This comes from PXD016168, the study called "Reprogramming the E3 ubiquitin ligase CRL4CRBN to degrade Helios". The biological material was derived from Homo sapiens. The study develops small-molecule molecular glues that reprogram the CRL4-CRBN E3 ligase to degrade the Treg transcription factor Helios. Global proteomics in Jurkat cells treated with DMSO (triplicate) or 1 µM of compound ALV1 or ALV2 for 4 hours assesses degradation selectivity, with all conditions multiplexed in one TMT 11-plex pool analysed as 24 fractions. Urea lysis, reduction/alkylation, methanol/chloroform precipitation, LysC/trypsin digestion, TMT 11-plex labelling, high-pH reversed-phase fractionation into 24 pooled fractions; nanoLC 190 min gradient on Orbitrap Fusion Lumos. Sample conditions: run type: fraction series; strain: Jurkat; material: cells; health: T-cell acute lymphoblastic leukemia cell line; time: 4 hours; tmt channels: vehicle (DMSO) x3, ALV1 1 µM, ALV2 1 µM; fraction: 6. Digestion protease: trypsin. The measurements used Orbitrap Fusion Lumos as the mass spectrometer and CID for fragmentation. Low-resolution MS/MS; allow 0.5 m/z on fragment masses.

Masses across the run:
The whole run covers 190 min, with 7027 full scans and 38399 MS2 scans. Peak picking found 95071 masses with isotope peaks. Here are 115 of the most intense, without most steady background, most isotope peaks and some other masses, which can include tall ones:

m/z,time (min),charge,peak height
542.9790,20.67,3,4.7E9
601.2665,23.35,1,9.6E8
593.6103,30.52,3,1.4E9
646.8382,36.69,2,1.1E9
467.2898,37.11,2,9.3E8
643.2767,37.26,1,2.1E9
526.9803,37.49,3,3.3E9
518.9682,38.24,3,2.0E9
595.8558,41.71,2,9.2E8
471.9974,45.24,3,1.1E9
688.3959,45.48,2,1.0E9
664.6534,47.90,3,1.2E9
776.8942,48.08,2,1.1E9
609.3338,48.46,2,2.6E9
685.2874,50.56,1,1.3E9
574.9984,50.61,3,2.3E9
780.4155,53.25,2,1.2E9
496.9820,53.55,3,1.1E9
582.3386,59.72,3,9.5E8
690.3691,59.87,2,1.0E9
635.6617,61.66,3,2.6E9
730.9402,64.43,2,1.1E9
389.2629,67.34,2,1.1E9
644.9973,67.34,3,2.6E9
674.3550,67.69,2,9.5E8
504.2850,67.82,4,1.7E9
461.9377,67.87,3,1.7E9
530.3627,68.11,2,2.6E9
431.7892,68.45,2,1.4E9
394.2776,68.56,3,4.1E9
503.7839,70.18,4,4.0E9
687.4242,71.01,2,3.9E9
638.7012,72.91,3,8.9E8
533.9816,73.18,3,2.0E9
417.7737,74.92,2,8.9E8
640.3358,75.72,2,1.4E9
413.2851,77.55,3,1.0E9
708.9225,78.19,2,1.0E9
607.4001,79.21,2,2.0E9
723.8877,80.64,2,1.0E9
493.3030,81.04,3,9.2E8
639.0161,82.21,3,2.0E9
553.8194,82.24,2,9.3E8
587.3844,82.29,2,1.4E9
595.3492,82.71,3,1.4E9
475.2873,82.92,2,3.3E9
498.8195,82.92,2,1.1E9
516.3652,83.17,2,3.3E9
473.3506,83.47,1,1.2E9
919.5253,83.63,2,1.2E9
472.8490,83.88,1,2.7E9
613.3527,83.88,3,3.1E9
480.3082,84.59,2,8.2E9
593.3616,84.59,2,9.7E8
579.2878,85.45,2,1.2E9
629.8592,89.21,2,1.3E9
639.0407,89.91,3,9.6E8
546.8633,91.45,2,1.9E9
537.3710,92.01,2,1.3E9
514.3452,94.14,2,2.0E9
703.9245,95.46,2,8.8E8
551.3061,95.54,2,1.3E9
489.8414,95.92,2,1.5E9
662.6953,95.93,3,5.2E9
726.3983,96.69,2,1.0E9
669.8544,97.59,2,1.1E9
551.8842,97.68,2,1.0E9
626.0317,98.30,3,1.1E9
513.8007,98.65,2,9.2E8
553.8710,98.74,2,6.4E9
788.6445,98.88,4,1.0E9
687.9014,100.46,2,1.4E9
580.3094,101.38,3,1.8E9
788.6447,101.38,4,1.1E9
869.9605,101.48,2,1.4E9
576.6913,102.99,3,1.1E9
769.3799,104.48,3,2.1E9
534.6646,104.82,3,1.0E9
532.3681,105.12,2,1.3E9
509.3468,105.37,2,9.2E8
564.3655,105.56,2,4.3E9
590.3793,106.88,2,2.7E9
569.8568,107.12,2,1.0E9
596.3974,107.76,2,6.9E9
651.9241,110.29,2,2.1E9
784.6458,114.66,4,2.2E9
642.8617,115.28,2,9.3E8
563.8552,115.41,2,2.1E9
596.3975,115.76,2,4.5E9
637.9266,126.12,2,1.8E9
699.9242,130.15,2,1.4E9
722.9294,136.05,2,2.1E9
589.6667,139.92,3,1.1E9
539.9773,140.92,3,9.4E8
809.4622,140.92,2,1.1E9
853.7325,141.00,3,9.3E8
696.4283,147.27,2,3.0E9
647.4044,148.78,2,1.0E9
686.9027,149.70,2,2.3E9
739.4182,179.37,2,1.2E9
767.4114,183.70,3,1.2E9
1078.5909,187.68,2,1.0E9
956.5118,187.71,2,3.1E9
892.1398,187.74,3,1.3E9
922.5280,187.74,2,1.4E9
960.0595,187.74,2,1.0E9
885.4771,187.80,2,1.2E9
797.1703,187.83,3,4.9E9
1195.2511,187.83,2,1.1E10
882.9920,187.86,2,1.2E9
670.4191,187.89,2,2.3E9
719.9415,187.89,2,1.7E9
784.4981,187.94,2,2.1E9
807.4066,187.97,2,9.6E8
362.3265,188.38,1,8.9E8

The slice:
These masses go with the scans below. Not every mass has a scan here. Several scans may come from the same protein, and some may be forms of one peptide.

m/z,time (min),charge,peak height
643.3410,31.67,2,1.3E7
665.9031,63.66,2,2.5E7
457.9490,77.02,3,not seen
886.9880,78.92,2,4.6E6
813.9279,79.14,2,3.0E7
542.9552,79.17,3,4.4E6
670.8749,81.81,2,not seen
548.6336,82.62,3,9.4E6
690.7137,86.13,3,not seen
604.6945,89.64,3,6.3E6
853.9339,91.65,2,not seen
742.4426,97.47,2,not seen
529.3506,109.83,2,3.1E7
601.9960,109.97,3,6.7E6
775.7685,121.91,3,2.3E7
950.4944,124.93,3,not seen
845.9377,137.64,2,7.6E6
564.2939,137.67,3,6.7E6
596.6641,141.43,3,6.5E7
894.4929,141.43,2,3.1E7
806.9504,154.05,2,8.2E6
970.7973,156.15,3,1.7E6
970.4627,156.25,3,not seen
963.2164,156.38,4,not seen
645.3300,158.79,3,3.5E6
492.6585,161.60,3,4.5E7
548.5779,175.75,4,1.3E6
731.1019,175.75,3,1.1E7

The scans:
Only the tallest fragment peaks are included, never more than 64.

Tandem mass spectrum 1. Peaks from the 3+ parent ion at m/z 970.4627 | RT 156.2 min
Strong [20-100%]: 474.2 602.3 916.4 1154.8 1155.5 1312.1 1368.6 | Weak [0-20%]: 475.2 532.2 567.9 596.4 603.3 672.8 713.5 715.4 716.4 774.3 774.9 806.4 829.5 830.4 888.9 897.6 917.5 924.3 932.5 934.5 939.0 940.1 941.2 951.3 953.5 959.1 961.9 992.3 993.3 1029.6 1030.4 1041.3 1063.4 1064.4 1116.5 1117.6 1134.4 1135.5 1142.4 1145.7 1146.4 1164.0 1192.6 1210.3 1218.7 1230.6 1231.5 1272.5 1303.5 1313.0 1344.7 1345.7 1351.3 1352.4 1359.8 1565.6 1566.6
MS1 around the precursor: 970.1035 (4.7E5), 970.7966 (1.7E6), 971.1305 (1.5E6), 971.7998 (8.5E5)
Putative peptide: [+229.1629]-ETC[+57.0215]ADGEAAGC[+57.0215]TINNSLSNIQWLR - 99%
Source protein: Forkhead box protein M1 (FOXM1, Q08050)
Fragment ions: 474.2 -> y3 | 475.2 -> y3+i | 602.3 -> y4 | 603.3 -> y4+i | 672.8 -> y11(2+) | 715.4 -> y5 | 774.3 -> b13-H2O(2+) | 806.4 -> b5 | 829.5 -> y6 | 830.4 -> y6+i | 897.6 -> b15(2+) | 916.4 -> y7 | 917.5 -> y7+i | 941.2 -> b16(2+) | 992.3 -> b7 | 1029.6 -> y8 | 1030.4 -> y8+i | 1063.4 -> b8 | 1064.4 -> b8+i | 1134.4 -> b9 | 1135.5 -> b9+i | 1154.8 -> b20(2+) | 1218.7 -> b21(2+) | 1230.6 -> y10 | 1231.5 -> y10+i | 1312.1 -> b22(2+) | 1344.7 -> y11 | 1565.6 -> b13

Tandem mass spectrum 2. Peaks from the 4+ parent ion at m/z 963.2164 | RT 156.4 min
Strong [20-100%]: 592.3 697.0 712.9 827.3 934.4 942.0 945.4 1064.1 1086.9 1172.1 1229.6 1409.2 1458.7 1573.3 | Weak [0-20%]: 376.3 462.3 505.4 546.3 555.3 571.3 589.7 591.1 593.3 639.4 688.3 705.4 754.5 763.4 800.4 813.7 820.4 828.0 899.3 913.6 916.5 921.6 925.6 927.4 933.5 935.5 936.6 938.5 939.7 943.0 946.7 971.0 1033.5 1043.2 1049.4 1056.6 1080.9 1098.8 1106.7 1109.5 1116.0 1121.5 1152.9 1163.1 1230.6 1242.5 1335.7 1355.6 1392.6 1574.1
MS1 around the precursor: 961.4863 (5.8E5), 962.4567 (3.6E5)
Putative peptide: [+229.1629]-SVVGHDVSVSVETQGDDWDTDPDFVNDISEK[+229.1629] - 99%
Source protein: Hematopoietic lineage cell-specific protein (HCLS1, P14317)
Fragment ions: 376.3 -> y1 | 462.3 -> b7(2+) | 505.4 -> y2 | 555.3 -> b9(2+) or b4-NH3 | 591.1 -> y8(2+) | 592.3 -> y3 | 593.3 -> y3+i | 697.0 -> y10(2+) | 705.4 -> y4 | 712.9 -> b12(2+) | 754.5 -> y11(2+) or b13-H2O(2+) | 763.4 -> b13(2+) | 820.4 -> y5 | 913.6 -> b16(2+) | 916.5 -> y6-H2O | 934.4 -> y6 | 935.5 -> y6+i | 971.0 -> b17(2+) | 1033.5 -> y7 | 1064.1 -> b18(2+) | 1098.8 -> y17(2+) | 1109.5 -> b9 | 1121.5 -> b19(2+) | 1163.1 -> y18(2+) or b20-H2O(2+) | 1172.1 -> b20(2+) | 1229.6 -> b21(2+) | 1335.7 -> b23(2+) | 1392.6 -> y10 | 1409.2 -> b24(2+) | 1458.7 -> b25(2+) | 1573.3 -> b27(2+)

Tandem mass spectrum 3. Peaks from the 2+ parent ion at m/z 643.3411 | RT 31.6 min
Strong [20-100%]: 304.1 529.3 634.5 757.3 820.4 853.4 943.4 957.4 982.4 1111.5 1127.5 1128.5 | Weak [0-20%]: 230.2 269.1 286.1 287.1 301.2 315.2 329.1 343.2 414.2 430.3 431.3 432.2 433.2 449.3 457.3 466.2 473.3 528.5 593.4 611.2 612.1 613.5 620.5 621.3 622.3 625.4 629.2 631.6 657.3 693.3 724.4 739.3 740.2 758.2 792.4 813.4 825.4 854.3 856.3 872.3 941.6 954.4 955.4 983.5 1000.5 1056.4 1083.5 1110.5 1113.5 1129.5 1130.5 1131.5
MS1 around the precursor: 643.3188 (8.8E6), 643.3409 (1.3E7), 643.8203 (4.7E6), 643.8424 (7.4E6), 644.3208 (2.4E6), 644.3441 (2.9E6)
Putative peptide: [+229.1629]-LADQYYQR - 99%
Source protein: Centrosomal protein POC5 (POC5, Q8NA72)
Fragment ions: 286.1 -> y2-NH3 | 343.2 -> b1 | 414.2 -> b2 | 466.2 -> y3 | 529.3 -> b3 | 611.2 -> y4-H2O | 629.2 -> y4 | 634.5 -> precursor-H2O(2+) | 657.3 -> b4 | 739.3 -> y5-H2O | 740.2 -> y5-NH3 | 757.3 -> y5 | 758.2 -> y5+i | 792.4 -> a5 | 820.4 -> b5 | 872.3 -> y6 | 943.4 -> y7 | 983.5 -> b6 | 1083.5 -> a7 | 1111.5 -> b7

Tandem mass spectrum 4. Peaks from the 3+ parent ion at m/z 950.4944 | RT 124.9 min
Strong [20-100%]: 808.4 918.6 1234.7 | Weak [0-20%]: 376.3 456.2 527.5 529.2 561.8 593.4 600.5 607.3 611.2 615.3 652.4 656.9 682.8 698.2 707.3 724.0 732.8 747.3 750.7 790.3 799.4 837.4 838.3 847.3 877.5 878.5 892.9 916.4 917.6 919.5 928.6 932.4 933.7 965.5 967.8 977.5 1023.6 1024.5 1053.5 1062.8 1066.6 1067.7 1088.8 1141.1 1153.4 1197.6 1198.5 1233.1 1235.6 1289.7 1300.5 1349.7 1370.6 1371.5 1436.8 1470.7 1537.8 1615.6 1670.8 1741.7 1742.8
Putative peptide: [+229.1629]-TQGVEGDHC[+57.0215]VTSDPATSPLVLAIPR - 99%
Source protein: E3 ubiquitin-protein ligase TRIM35 (TRIM35, Q9UPQ4)
Fragment ions: 456.2 -> y4 | 607.3 -> b9(2+) | 615.3 -> b4 | 656.9 -> b10(2+) | 707.3 -> b11(2+) | 750.7 -> b12(2+) | 799.4 -> b13-H2O(2+) | 808.4 -> b13(2+) | 878.5 -> y8 | 916.4 -> b7 | 917.6 -> b7+i | 965.5 -> y9 | 977.5 -> b17-H2O(2+) | 1066.6 -> y10 | 1141.1 -> b20(2+) | 1197.6 -> b21(2+) | 1233.1 -> b22(2+) | 1234.7 -> y12 | 1235.6 -> y12+i | 1289.7 -> b23(2+) | 1349.7 -> y13 | 1436.8 -> y14 | 1537.8 -> y15 | 1615.6 -> b13

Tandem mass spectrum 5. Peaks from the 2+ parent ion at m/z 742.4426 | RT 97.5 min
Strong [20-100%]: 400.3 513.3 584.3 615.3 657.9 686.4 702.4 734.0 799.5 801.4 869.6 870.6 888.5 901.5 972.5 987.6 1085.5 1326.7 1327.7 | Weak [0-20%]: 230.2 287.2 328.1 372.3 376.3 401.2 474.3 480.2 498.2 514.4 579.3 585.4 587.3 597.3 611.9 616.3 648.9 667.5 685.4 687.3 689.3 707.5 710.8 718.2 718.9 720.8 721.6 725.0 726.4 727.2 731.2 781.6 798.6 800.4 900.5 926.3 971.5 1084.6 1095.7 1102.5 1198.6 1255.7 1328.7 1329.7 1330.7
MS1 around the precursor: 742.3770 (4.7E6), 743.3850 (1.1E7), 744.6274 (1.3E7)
Putative peptide: [+229.1629]-GILATLAPQAGSR - 99%
Source protein: Telomerase-binding protein EST1A (SMG6, Q86US8)
Fragment ions: 287.2 -> b1 | 372.3 -> a2 | 400.3 -> b2 | 513.3 -> b3 | 584.3 -> b4 | 597.3 -> y6-H2O | 615.3 -> y6 | 667.5 -> b5-H2O | 685.4 -> b5 | 686.4 -> y7 | 687.3 -> y7+i | 798.6 -> b6 | 799.5 -> y8 | 800.4 -> y8+i | 869.6 -> b7 | 900.5 -> y9 | 971.5 -> y10 | 1084.6 -> y11

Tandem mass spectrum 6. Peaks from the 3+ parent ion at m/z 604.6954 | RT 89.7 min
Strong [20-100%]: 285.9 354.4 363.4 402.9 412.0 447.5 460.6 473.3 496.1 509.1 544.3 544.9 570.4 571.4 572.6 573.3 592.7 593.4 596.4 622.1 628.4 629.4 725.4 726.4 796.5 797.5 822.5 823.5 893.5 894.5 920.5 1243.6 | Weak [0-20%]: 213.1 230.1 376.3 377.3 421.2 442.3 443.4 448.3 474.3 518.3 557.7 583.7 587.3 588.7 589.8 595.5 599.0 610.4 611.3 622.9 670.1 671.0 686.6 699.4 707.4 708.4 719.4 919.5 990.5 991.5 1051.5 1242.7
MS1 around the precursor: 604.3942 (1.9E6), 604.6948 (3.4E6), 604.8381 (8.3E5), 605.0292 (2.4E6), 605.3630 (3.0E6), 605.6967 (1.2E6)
Putative peptide: [+229.1629]-LVEGPPPPPEPPK[+229.1629] - 99%
Source protein: Large ribosomal subunit protein uL22m (MRPL22, Q9NWU5)
Fragment ions: 285.9 -> y3(2+) | 376.3 -> y1 | 377.3 -> y1+i | 402.9 -> b6-H2O(2+) | 412.0 -> b6(2+) | 442.3 -> b2 | 447.5 -> y6(2+) | 460.6 -> b7(2+) | 473.3 -> y2 | 474.3 -> y2+i | 496.1 -> y7(2+) | 509.1 -> b8(2+) | 544.3 -> y8(2+) | 557.7 -> b9(2+) | 570.4 -> y3 | 592.7 -> y9(2+) | 599.0 -> precursor-H2O(3+) | 610.4 -> b4-H2O | 622.1 -> b10(2+) | 628.4 -> b4 | 699.4 -> y4 | 707.4 -> b5-H2O | 708.4 -> b5-H2O+i | 719.4 -> b12(2+) | 725.4 -> b5 | 796.5 -> y5 | 822.5 -> b6 | 893.5 -> y6 | 919.5 -> b7 | 990.5 -> y7 | 1242.7 -> b10

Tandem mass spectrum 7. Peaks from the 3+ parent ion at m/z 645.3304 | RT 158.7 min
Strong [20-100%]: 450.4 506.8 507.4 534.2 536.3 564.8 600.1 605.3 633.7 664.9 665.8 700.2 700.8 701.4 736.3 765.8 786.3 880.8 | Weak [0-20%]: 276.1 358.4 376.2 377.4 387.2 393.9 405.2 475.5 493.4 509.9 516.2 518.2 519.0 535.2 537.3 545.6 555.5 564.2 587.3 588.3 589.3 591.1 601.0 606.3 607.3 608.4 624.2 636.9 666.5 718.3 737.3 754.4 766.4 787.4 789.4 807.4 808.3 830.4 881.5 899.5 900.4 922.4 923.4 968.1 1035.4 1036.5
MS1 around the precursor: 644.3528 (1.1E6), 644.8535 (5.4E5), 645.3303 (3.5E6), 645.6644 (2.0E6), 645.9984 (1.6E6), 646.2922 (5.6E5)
Putative peptide: [+229.1629]-VEEQAILDAMAEETR - 99%
Source protein: E3 ubiquitin-protein ligase TRIM35 (TRIM35, Q9UPQ4)
Fragment ions: 276.1 -> y2 | 387.2 -> y3-H2O | 405.2 -> y3 | 450.4 -> b6(2+) | 506.8 -> b7(2+) | 516.2 -> y4-H2O | 518.2 -> y9(2+) | 534.2 -> y4 | 535.2 -> y4+i | 564.2 -> b8(2+) | 587.3 -> b3 | 600.1 -> b9(2+) | 605.3 -> y5 | 606.3 -> y5+i | 665.8 -> b10(2+) | 700.8 -> b11(2+) | 718.3 -> y6-H2O | 736.3 -> y6 | 786.3 -> b5 | 789.4 -> y7-H2O | 807.4 -> y7 | 881.5 -> b6-H2O | 899.5 -> b6 | 922.4 -> y8 | 1035.4 -> y9

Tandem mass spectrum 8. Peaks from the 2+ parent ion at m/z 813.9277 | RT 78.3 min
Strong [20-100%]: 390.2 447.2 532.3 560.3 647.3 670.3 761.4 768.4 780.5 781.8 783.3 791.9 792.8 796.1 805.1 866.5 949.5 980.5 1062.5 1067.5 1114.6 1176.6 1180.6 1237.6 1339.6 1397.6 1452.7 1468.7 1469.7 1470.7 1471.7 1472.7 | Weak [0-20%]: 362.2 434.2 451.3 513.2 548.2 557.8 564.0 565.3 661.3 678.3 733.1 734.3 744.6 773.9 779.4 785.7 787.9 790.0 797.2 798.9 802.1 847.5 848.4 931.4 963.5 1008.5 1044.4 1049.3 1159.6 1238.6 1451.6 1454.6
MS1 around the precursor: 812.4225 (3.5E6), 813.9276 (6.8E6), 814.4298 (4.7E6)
Putative peptide: [+229.1629]-C[+57.0215]GLSNSTLNYLR - 99%
Source protein: LIM domain-binding protein 1 (LDB1, Q86U70)
Fragment ions: 362.2 -> a1 | 390.2 -> b1 | 434.2 -> y3-NH3 or y7(2+) | 447.2 -> b2 | 451.3 -> y3 | 532.3 -> a3 | 548.2 -> y4-NH3 | 560.3 -> b3 | 565.3 -> y4 | 647.3 -> b4 | 661.3 -> y5-NH3 | 678.3 -> y5 | 761.4 -> b5 | 779.4 -> y6 | 805.1 -> precursor-H2O(2+) | 848.4 -> b6 | 866.5 -> y7 | 931.4 -> b7-H2O | 949.5 -> b7 | 963.5 -> y8-NH3 | 980.5 -> y8 | 1044.4 -> b8-H2O | 1062.5 -> b8 | 1067.5 -> y9 | 1159.6 -> b9-NH3 | 1176.6 -> b9 | 1180.6 -> y10 | 1237.6 -> y11 | 1238.6 -> y11+i | 1339.6 -> b10 | 1452.7 -> b11

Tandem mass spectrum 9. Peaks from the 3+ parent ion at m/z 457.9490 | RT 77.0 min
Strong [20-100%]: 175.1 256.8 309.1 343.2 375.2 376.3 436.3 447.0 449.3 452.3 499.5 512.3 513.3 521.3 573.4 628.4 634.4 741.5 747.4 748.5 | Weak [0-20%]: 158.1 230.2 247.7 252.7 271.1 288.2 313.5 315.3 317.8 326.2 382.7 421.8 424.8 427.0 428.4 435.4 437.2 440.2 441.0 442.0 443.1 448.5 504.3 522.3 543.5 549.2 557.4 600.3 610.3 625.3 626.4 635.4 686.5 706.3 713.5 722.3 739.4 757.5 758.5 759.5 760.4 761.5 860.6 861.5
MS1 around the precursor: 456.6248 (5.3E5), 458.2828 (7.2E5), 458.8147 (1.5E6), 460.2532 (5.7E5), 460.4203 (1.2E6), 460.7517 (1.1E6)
Putative peptide: [+229.1629]-QYLLLHSLR - 99%
Source protein: Cullin-associated NEDD8-dissociated protein 2 (CAND2, O75155)
Fragment ions: 158.1 -> y1-NH3 | 175.1 -> y1 | 247.7 -> y4-H2O(2+) | 256.8 -> y4(2+) | 271.1 -> y2-NH3 | 288.2 -> y2 | 313.5 -> y5(2+) | 375.2 -> y3 | 421.8 -> b5-H2O(2+) | 452.3 -> precursor-H2O(3+) | 499.5 -> b6(2+) | 512.3 -> y4 | 521.3 -> b2 | 522.3 -> b2+i | 625.3 -> y5 | 634.4 -> b3 | 747.4 -> b4 | 860.6 -> b5

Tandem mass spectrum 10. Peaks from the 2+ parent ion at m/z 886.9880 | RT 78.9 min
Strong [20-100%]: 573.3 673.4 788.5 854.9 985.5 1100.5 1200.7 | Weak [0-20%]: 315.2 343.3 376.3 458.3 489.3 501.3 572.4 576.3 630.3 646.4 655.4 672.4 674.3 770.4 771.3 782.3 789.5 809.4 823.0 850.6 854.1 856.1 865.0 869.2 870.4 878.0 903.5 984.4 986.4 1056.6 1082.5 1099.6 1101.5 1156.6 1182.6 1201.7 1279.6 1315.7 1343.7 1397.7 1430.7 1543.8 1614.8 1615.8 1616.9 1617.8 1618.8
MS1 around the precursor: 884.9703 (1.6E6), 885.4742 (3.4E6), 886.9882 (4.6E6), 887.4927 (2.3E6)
Putative peptide: [+229.1629]-IDDTPVDDPSLK[+229.1629] - 99%
Source protein: F-box/LRR-repeat protein 3 (FBXL3, Q9UKT7)
Fragment ions: 315.2 -> a1 | 376.3 -> y1 | 458.3 -> b2 | 489.3 -> y2 | 573.3 -> b3 | 673.4 -> y4 | 674.3 -> b4 | 788.5 -> y5 | 789.5 -> y5+i | 870.4 -> b6 | 878.0 -> precursor-H2O(2+) | 985.5 -> b7 | 986.4 -> b7+i | 1099.6 -> y8 | 1100.5 -> b8 | 1101.5 -> b8+i | 1200.7 -> y9 | 1201.7 -> y9+i | 1315.7 -> y10 | 1397.7 -> b11 | 1430.7 -> y11

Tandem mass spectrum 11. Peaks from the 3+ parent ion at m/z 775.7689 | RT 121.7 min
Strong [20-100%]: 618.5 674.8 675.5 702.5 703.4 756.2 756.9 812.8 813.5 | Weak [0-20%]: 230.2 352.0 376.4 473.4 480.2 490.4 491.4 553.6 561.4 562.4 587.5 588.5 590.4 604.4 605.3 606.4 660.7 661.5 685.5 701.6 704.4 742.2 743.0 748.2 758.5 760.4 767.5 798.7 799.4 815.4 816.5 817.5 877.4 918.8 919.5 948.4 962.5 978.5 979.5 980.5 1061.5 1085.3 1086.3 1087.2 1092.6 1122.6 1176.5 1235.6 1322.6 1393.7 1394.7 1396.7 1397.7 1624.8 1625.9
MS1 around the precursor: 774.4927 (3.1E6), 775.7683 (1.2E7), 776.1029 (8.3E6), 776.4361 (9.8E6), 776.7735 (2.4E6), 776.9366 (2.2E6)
Putative peptide: [+229.1629]-K[+229.1629]PNC[+57.0215]FELYIPDNK[+229.1629] - 99%
Source protein: Cytohesin-1 (CYTH1, Q15438)
Fragment ions: 376.4 -> y1 | 473.4 -> y2-NH3 | 490.4 -> y2 | 553.6 -> b5(2+) | 587.5 -> b1 | 674.8 -> b7(2+) | 685.5 -> y4-NH3 | 702.5 -> y4 | 756.2 -> b8(2+) | 798.7 -> b3 | 812.8 -> b9(2+) | 815.4 -> y5 | 918.8 -> b11(2+) | 978.5 -> y6 | 1624.8 -> y11-NH3

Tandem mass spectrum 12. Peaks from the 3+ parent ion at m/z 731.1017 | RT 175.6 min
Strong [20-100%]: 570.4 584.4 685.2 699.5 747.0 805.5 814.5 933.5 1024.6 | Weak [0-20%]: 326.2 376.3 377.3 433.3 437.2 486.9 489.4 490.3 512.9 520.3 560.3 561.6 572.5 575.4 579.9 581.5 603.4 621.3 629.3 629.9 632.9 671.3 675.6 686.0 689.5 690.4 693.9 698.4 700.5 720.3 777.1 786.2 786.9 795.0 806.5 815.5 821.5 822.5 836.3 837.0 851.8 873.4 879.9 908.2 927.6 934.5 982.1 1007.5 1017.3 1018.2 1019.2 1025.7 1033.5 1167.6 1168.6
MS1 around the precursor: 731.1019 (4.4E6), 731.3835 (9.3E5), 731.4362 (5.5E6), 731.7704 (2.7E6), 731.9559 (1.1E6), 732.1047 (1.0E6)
Putative peptide: [+229.1629]-FLISDQPHPIDPLLK[+229.1629] - 99%
Source protein: Cullin-associated NEDD8-dissociated protein 2 (CAND2, O75155)
Fragment ions: 376.3 -> y1 | 489.4 -> y2 | 512.9 -> y7(2+) | 572.5 -> y8-H2O(2+) | 581.5 -> y8(2+) | 584.4 -> b8(2+) or y3-H2O | 603.4 -> b3 | 629.9 -> y9(2+) | 632.9 -> b9(2+) | 689.5 -> b10(2+) | 693.9 -> y10(2+) | 699.5 -> y4 | 700.5 -> y4+i | 747.0 -> b11(2+) | 795.0 -> y12(2+) | 805.5 -> b5 | 806.5 -> b5+i | 814.5 -> y5 | 815.5 -> y5+i | 908.2 -> y14(2+) | 927.6 -> y6 | 933.5 -> b6 | 934.5 -> b6+i | 1024.6 -> y7 | 1025.7 -> y7+i | 1167.6 -> b8 | 1168.6 -> b8+i

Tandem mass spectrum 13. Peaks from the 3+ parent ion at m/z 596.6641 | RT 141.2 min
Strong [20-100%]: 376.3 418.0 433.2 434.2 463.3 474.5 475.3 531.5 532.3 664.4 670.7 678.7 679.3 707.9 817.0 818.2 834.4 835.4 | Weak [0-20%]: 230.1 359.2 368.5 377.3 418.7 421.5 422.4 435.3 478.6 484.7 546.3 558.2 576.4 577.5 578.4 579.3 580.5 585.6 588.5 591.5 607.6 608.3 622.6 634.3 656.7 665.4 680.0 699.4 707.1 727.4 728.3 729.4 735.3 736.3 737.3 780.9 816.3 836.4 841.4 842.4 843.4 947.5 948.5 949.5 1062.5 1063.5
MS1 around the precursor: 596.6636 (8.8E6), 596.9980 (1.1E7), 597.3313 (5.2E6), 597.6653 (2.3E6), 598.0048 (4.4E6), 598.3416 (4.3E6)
Putative peptide: [+229.1629]-ETFQVLNMYGK[+229.1629] - 99%
Source protein: Transcription elongation factor SPT5 (SUPT5H, O00267)
Fragment ions: 376.3 -> y1 | 377.3 -> y1+i | 418.0 -> b5(2+) | 421.5 -> y5(2+) | 433.2 -> y2 | 434.2 -> y2+i | 474.5 -> b6(2+) | 531.5 -> b7(2+) | 591.5 -> y8(2+) | 678.7 -> b9(2+) | 727.4 -> y4 | 735.3 -> b4 | 834.4 -> b5 | 841.4 -> y5 | 947.5 -> b6

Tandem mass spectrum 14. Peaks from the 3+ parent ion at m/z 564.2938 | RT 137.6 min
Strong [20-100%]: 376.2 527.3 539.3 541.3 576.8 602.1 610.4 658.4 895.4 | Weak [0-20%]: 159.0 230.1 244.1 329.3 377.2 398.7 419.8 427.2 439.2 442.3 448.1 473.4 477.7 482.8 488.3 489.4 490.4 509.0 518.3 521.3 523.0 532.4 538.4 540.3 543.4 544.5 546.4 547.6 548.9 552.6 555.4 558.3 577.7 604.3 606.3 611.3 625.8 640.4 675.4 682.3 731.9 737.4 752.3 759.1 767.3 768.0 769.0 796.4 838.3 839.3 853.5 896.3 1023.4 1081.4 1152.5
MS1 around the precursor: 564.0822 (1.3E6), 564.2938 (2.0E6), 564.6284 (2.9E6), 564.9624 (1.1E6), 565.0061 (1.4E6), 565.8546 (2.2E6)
Putative peptide: [+229.1629]-DFNMTGWAYK[+229.1629] - 99%
Source protein: Protein phosphatase 1H (PPM1H, Q9ULR3)
Fragment ions: 159.0 -> W immonium | 376.2 -> y1 | 377.2 -> y1+i | 398.7 -> y4(2+) | 419.8 -> b5(2+) | 427.2 -> y5(2+) | 439.2 -> b6-H2O(2+) | 477.7 -> y6(2+) | 521.3 -> y2-H2O | 532.4 -> b7-H2O(2+) | 539.3 -> y2 | 540.3 -> y2+i | 541.3 -> b7(2+) | 543.4 -> y7(2+) | 576.8 -> b8(2+) | 606.3 -> b3 | 610.4 -> y3 | 611.3 -> y3+i | 658.4 -> b9(2+) | 737.4 -> b4 | 796.4 -> y4 | 838.3 -> b5 | 839.3 -> b5+i | 853.5 -> y5 | 895.4 -> b6 | 896.3 -> b6+i | 1081.4 -> b7 | 1152.5 -> b8

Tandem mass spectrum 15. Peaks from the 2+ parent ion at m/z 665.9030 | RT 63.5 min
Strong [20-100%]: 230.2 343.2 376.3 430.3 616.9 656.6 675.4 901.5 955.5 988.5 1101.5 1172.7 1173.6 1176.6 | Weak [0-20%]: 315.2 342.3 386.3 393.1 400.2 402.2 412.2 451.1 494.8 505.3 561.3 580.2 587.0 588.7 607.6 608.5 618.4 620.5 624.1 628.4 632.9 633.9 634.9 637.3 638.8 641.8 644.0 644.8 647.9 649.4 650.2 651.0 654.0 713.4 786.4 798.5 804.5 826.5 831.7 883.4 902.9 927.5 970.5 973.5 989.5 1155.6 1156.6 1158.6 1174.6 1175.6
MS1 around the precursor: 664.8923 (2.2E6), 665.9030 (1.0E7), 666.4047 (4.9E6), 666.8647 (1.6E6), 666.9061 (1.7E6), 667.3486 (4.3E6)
Putative peptide: [+229.1629]-ISPEGLEK[+229.1629] - 99%
Source protein: Telomerase-binding protein EST1A (SMG6, Q86US8)
Fragment ions: 315.2 -> a1 | 343.2 -> b1 | 376.3 -> y1 | 402.2 -> a2 | 412.2 -> b2-H2O | 430.3 -> b2 | 494.8 -> y7(2+) | 505.3 -> y2 | 618.4 -> y3 | 628.4 -> a4 | 656.6 -> precursor-H2O(2+) | 675.4 -> y4 | 713.4 -> b5 | 786.4 -> y5-H2O | 798.5 -> a6 | 804.5 -> y5 | 826.5 -> b6 | 883.4 -> y6-H2O | 901.5 -> y6 | 927.5 -> a7 | 955.5 -> b7 | 970.5 -> y7-H2O | 988.5 -> y7 | 989.5 -> y7+i

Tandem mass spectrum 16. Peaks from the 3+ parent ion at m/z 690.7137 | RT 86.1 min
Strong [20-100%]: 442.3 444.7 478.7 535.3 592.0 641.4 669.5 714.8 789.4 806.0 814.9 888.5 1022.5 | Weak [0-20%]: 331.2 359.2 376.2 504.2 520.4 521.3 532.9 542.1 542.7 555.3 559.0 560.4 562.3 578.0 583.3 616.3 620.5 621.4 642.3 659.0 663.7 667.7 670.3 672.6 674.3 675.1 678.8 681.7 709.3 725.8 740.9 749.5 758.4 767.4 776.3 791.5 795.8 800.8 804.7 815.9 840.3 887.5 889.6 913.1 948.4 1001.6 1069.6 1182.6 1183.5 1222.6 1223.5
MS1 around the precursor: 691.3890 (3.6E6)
Putative peptide: [+229.1629]-EHSSTANIIVM[+15.9949]SLPVAR - 99%
Source protein: Solute carrier family 12 member 2 (SLC12A2, P55011)
Fragment ions: 331.2 -> a1 | 359.2 -> b1 | 442.3 -> y4 | 444.7 -> y8(2+) | 478.7 -> b7(2+) | 535.3 -> b8(2+) | 555.3 -> y5 | 583.3 -> b3 | 592.0 -> b9(2+) | 641.4 -> b10(2+) | 714.8 -> b11(2+) | 749.5 -> b12-H2O(2+) | 758.4 -> b12(2+) | 789.4 -> y7 | 806.0 -> b13-H2O(2+) | 814.9 -> b13(2+) | 888.5 -> y8 | 889.6 -> y8+i | 913.1 -> b15(2+) | 948.4 -> b16(2+) | 1001.6 -> y9 | 1069.6 -> b8 | 1182.6 -> b9

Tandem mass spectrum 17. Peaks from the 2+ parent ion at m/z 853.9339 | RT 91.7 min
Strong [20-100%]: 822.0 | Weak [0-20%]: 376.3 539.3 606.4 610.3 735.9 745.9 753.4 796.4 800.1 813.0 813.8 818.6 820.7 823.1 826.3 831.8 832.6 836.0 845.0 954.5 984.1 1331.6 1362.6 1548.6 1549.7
Compared with scan 14, this peptide measures about 15.99 Da heavier. Shared peaks include that scan's y1, y2 and y4. Moved by the same mass: that scan's b4 to 753.4.
Putative peptide: [+229.1629]-DFNM[+15.9949]TGWAYK[+229.1629] - 90%
Source protein: Protein phosphatase 1H (PPM1H, Q9ULR3)
Fragment ions: 376.3 -> y1 | 539.3 -> y2 | 753.4 -> b4 | 796.4 -> y4 | 845.0 -> precursor-H2O(2+) | 954.5 -> y6 | 1331.6 -> b9

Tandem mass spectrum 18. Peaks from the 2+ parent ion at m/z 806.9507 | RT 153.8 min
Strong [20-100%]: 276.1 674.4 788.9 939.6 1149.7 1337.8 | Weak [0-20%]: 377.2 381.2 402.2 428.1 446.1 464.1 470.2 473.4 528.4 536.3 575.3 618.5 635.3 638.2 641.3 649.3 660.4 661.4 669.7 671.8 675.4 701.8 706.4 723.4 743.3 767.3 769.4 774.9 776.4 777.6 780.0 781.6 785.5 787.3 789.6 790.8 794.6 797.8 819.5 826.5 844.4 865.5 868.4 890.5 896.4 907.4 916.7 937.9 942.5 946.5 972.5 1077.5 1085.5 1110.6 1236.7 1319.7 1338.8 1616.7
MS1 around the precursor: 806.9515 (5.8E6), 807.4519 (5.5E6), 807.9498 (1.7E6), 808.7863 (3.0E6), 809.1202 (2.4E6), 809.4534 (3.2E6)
Putative peptide: [+229.1629]-QAVLGAGLPISTPC[+57.0215] - 99%
Source protein: Acetyl-CoA acetyltransferase, mitochondrial (ACAT1, P24752)
Fragment ions: 276.1 -> y2 | 377.2 -> y3 | 446.1 -> y4-H2O | 464.1 -> y4 | 528.4 -> b3 | 641.3 -> b4 | 674.4 -> y6 | 675.4 -> y6+i | 787.3 -> y7 | 844.4 -> y8 | 939.6 -> b8 | 972.5 -> y10 | 1085.5 -> y11 | 1149.7 -> b10 | 1236.7 -> b11 | 1319.7 -> b12-H2O | 1337.8 -> b12 | 1338.8 -> b12+i

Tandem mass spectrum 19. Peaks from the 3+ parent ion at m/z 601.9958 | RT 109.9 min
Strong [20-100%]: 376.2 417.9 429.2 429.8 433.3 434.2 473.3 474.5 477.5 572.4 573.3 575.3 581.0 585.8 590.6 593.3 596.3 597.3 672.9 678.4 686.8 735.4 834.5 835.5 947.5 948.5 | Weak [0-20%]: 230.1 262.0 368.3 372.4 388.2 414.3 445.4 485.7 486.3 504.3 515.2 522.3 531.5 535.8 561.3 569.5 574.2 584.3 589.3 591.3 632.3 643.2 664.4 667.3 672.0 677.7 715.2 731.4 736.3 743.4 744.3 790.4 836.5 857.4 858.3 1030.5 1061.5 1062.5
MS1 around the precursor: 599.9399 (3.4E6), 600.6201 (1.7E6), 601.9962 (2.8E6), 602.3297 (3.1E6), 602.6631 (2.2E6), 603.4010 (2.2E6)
Compared with scan 13, this peptide measures about 16.00 Da heavier. Shared peaks include that scan's b4, b5, b5(2+), b6, b6(2+), b7(2+), y1 and y2. Shifted by that mass, divided by the ion's charge: that scan's b9(2+) to 686.8, y4 to 743.4, y5 to 857.4, y5(2+) to 429.2.
Putative peptide: [+229.1629]-ETFQVLNM[+15.9949]YGK[+229.1629] - 99%
Source protein: Transcription elongation factor SPT5 (SUPT5H, O00267)
Fragment ions: 368.3 -> b4(2+) | 372.4 -> y4(2+) | 376.2 -> y1 | 417.9 -> b5(2+) | 429.2 -> y5(2+) | 433.3 -> y2 | 434.2 -> y2+i | 474.5 -> b6(2+) | 485.7 -> y6(2+) | 522.3 -> b7-H2O(2+) | 531.5 -> b7(2+) | 535.8 -> y7(2+) | 589.3 -> b3-H2O | 596.3 -> y3 | 597.3 -> y3+i | 672.9 -> y9(2+) | 686.8 -> b9(2+) | 735.4 -> b4 | 736.3 -> b4+i | 743.4 -> y4 | 834.5 -> b5 | 857.4 -> y5 | 947.5 -> b6 | 1061.5 -> b7

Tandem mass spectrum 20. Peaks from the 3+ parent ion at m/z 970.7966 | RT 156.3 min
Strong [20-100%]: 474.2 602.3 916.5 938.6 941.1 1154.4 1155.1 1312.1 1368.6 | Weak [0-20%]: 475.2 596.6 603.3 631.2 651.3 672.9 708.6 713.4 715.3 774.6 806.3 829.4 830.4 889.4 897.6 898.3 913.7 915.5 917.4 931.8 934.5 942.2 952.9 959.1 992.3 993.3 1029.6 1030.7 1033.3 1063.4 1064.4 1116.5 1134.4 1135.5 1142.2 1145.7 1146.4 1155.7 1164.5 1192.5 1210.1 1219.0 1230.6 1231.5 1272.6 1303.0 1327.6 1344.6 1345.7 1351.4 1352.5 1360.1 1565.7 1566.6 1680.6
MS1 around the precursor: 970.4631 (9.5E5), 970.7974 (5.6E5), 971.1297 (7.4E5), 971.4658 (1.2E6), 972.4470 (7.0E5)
Putative peptide: [+229.1629]-ETC[+57.0215]ADGEAAGC[+57.0215]TINNSLSNIQWLR at M+1 - 95%
Source protein: Forkhead box protein M1 (FOXM1, Q08050)
Fragment ions: 474.2 -> y3 | 475.2 -> y3+i | 602.3 -> y4 | 603.3 -> y4+i | 672.9 -> y11(2+) | 715.3 -> y5 | 806.3 -> b5 | 829.4 -> y6 | 830.4 -> y6+i | 897.6 -> b15(2+) | 916.5 -> y7 | 917.4 -> y7+i | 931.8 -> b16-H2O(2+) | 941.1 -> b16(2+) | 992.3 -> b7 | 1029.6 -> y8 | 1030.7 -> y8+i | 1063.4 -> b8 | 1064.4 -> b8+i | 1116.5 -> y9 | 1134.4 -> b9 | 1135.5 -> b9+i | 1154.4 -> b20(2+) | 1219.0 -> b21(2+) | 1230.6 -> y10 | 1231.5 -> y10+i | 1303.0 -> b22-H2O(2+) or b22-NH3(2+) | 1312.1 -> b22(2+) | 1327.6 -> y11-NH3 | 1344.6 -> y11 | 1345.7 -> y11+i | 1351.4 -> b11 | 1368.6 -> b23(2+) | 1565.7 -> b13

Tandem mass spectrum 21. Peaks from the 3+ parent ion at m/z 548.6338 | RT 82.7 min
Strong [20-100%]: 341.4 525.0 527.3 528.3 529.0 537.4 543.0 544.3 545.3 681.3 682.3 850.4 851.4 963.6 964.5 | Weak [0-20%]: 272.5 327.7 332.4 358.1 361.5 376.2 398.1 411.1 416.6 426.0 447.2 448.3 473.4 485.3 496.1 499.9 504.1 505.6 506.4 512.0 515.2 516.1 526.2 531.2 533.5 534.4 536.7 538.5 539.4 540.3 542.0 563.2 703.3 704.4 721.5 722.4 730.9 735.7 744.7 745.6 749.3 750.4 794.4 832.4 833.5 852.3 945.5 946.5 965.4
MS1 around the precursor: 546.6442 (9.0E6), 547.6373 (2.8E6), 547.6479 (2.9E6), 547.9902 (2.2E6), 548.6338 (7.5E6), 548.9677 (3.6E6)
Putative peptide: [+229.1629]-VSFWTIHPSANR - 99%
Source protein: Forkhead box protein M1 (FOXM1, Q08050)
Fragment ions: 341.4 -> y6(2+) | 447.2 -> y4 | 473.4 -> b6-H2O(2+) | 544.3 -> y5 | 563.2 -> b3 | 681.3 -> y6 | 735.7 -> b11(2+) | 749.3 -> b4 | 794.4 -> y7 | 832.4 -> b5-H2O | 850.4 -> b5 | 945.5 -> b6-H2O | 963.6 -> b6

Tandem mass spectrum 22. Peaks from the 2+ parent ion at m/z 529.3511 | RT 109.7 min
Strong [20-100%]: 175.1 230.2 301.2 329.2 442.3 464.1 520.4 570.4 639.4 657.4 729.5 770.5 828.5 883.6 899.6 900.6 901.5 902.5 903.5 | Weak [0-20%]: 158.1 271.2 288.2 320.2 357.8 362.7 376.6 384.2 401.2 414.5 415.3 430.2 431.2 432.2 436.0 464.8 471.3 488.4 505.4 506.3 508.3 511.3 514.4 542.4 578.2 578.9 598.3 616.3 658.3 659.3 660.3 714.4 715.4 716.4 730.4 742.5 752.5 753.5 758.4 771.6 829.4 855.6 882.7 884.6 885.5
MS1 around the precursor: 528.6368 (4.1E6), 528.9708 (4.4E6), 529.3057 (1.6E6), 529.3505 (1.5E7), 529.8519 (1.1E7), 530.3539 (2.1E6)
Putative peptide: [+229.1629]-VLQSLLR - 99%
Source protein: G1/S-specific cyclin-D3 (CCND3, P30281)
Fragment ions: 158.1 -> y1-NH3 | 175.1 -> y1 | 271.2 -> y2-NH3 | 288.2 -> y2 | 301.2 -> a1 | 329.2 -> b1 | 384.2 -> y3-NH3 | 401.2 -> y3 | 442.3 -> b2 | 471.3 -> y4-NH3 | 488.4 -> y4 | 520.4 -> precursor-H2O(2+) | 542.4 -> a3 | 570.4 -> b3 | 598.3 -> y5-H2O | 616.3 -> y5 | 639.4 -> b4-H2O | 657.4 -> b4 | 658.3 -> b4+i | 729.5 -> y6 | 730.4 -> y6+i | 742.5 -> a5 | 752.5 -> b5-H2O | 770.5 -> b5 | 771.6 -> b5+i | 855.6 -> a6 | 883.6 -> b6 | 884.6 -> b6+i

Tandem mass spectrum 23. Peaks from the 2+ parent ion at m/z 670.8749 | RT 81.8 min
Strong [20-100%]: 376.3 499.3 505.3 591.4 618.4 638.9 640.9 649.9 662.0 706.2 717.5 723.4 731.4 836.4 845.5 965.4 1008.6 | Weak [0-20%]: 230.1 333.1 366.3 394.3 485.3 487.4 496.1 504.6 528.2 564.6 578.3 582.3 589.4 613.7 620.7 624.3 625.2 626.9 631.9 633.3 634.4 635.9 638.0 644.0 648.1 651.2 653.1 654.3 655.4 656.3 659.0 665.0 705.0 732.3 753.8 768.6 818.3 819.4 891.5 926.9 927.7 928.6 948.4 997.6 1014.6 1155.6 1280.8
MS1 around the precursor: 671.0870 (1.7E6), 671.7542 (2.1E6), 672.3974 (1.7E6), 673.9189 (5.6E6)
Putative peptide: NAFYQVIEK[+229.1629] - 99%
Source protein: Telomerase-binding protein EST1A (SMG6, Q86US8)
Fragment ions: 333.1 -> b3 | 376.3 -> y1 | 487.4 -> y2-H2O | 496.1 -> b4 | 505.3 -> y2 | 578.3 -> y7(2+) | 618.4 -> y3 | 624.3 -> b5 | 625.2 -> b5+i | 662.0 -> precursor-H2O(2+) | 706.2 -> b6-NH3 | 717.5 -> y4 | 723.4 -> b6 | 818.3 -> b7-H2O | 819.4 -> b7-NH3 | 836.4 -> b7 | 845.5 -> y5 | 948.4 -> b8-NH3 | 965.4 -> b8 | 1008.6 -> y6 | 1155.6 -> y7

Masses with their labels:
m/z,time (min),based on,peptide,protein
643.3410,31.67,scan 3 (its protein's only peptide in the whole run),[+229.1629]-LADQYYQR,POC5 (rests on one peptide)
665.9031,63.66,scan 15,[+229.1629]-ISPEGLEK[+229.1629],SMG6
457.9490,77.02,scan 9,[+229.1629]-QYLLLHSLR,CAND2
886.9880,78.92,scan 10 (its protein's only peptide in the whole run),[+229.1629]-IDDTPVDDPSLK[+229.1629],FBXL3 (rests on one peptide)
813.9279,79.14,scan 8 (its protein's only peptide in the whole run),[+229.1629]-C[+57.0215]GLSNSTLNYLR,LDB1 (rests on one peptide)
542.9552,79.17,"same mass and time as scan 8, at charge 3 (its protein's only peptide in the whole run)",[+229.1629]-C[+57.0215]GLSNSTLNYLR,LDB1 (rests on one peptide)
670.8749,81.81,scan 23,NAFYQVIEK[+229.1629],SMG6
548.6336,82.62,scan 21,[+229.1629]-VSFWTIHPSANR,FOXM1
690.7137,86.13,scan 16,[+229.1629]-EHSSTANIIVM[+15.9949]SLPVAR,SLC12A2
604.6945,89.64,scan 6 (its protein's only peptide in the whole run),[+229.1629]-LVEGPPPPPEPPK[+229.1629],MRPL22 (rests on one peptide)
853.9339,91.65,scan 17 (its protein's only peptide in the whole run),[+229.1629]-DFNM[+15.9949]TGWAYK[+229.1629],PPM1H (rests on one peptide)
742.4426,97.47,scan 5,[+229.1629]-GILATLAPQAGSR,SMG6
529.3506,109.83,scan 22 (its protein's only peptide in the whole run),[+229.1629]-VLQSLLR,CCND3 (rests on one peptide)
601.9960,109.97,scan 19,[+229.1629]-ETFQVLNM[+15.9949]YGK[+229.1629],SUPT5H
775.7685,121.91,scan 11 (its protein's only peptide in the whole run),[+229.1629]-K[+229.1629]PNC[+57.0215]FELYIPDNK[+229.1629],CYTH1 (rests on one peptide)
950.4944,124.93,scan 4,[+229.1629]-TQGVEGDHC[+57.0215]VTSDPATSPLVLAIPR,TRIM35
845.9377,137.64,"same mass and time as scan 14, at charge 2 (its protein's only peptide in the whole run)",[+229.1629]-DFNMTGWAYK[+229.1629],PPM1H (rests on one peptide)
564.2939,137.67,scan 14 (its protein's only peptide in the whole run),[+229.1629]-DFNMTGWAYK[+229.1629],PPM1H (rests on one peptide)
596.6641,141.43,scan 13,[+229.1629]-ETFQVLNMYGK[+229.1629],SUPT5H
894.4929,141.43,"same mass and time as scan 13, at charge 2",[+229.1629]-ETFQVLNMYGK[+229.1629],SUPT5H
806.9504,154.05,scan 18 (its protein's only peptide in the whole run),[+229.1629]-QAVLGAGLPISTPC[+57.0215],ACAT1 (rests on one peptide)
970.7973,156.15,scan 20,[+229.1629]-ETC[+57.0215]ADGEAAGC[+57.0215]TINNSLSNIQWLR at M+1,FOXM1
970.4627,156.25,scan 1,[+229.1629]-ETC[+57.0215]ADGEAAGC[+57.0215]TINNSLSNIQWLR,FOXM1
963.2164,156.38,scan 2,[+229.1629]-SVVGHDVSVSVETQGDDWDTDPDFVNDISEK[+229.1629],HCLS1
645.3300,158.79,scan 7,[+229.1629]-VEEQAILDAMAEETR,TRIM35
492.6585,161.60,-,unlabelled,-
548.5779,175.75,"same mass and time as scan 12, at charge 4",[+229.1629]-FLISDQPHPIDPLLK[+229.1629],CAND2
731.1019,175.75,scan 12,[+229.1629]-FLISDQPHPIDPLLK[+229.1629],CAND2

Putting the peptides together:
- Scans 1, 20 and 21: 2 peptides of Forkhead box protein M1 (FOXM1, Q08050). These scans cover residues 165-188 and 305-316 of its 763 residues.
- Scans 4 and 7: 2 peptides of E3 ubiquitin-protein ligase TRIM35 (TRIM35, Q9UPQ4). These scans cover residues 200-214 and 402-426 of its 493 residues.
- Scans 5, 15 and 23: 3 peptides of Telomerase-binding protein EST1A (SMG6, Q86US8). These scans cover residues 17-29, 604-611 and 646-654 of its 1419 residues.
- Scans 9 and 12: 2 peptides of Cullin-associated NEDD8-dissociated protein 2 (CAND2, O75155). These scans cover residues 911-919 and 996-1010 of its 1236 residues.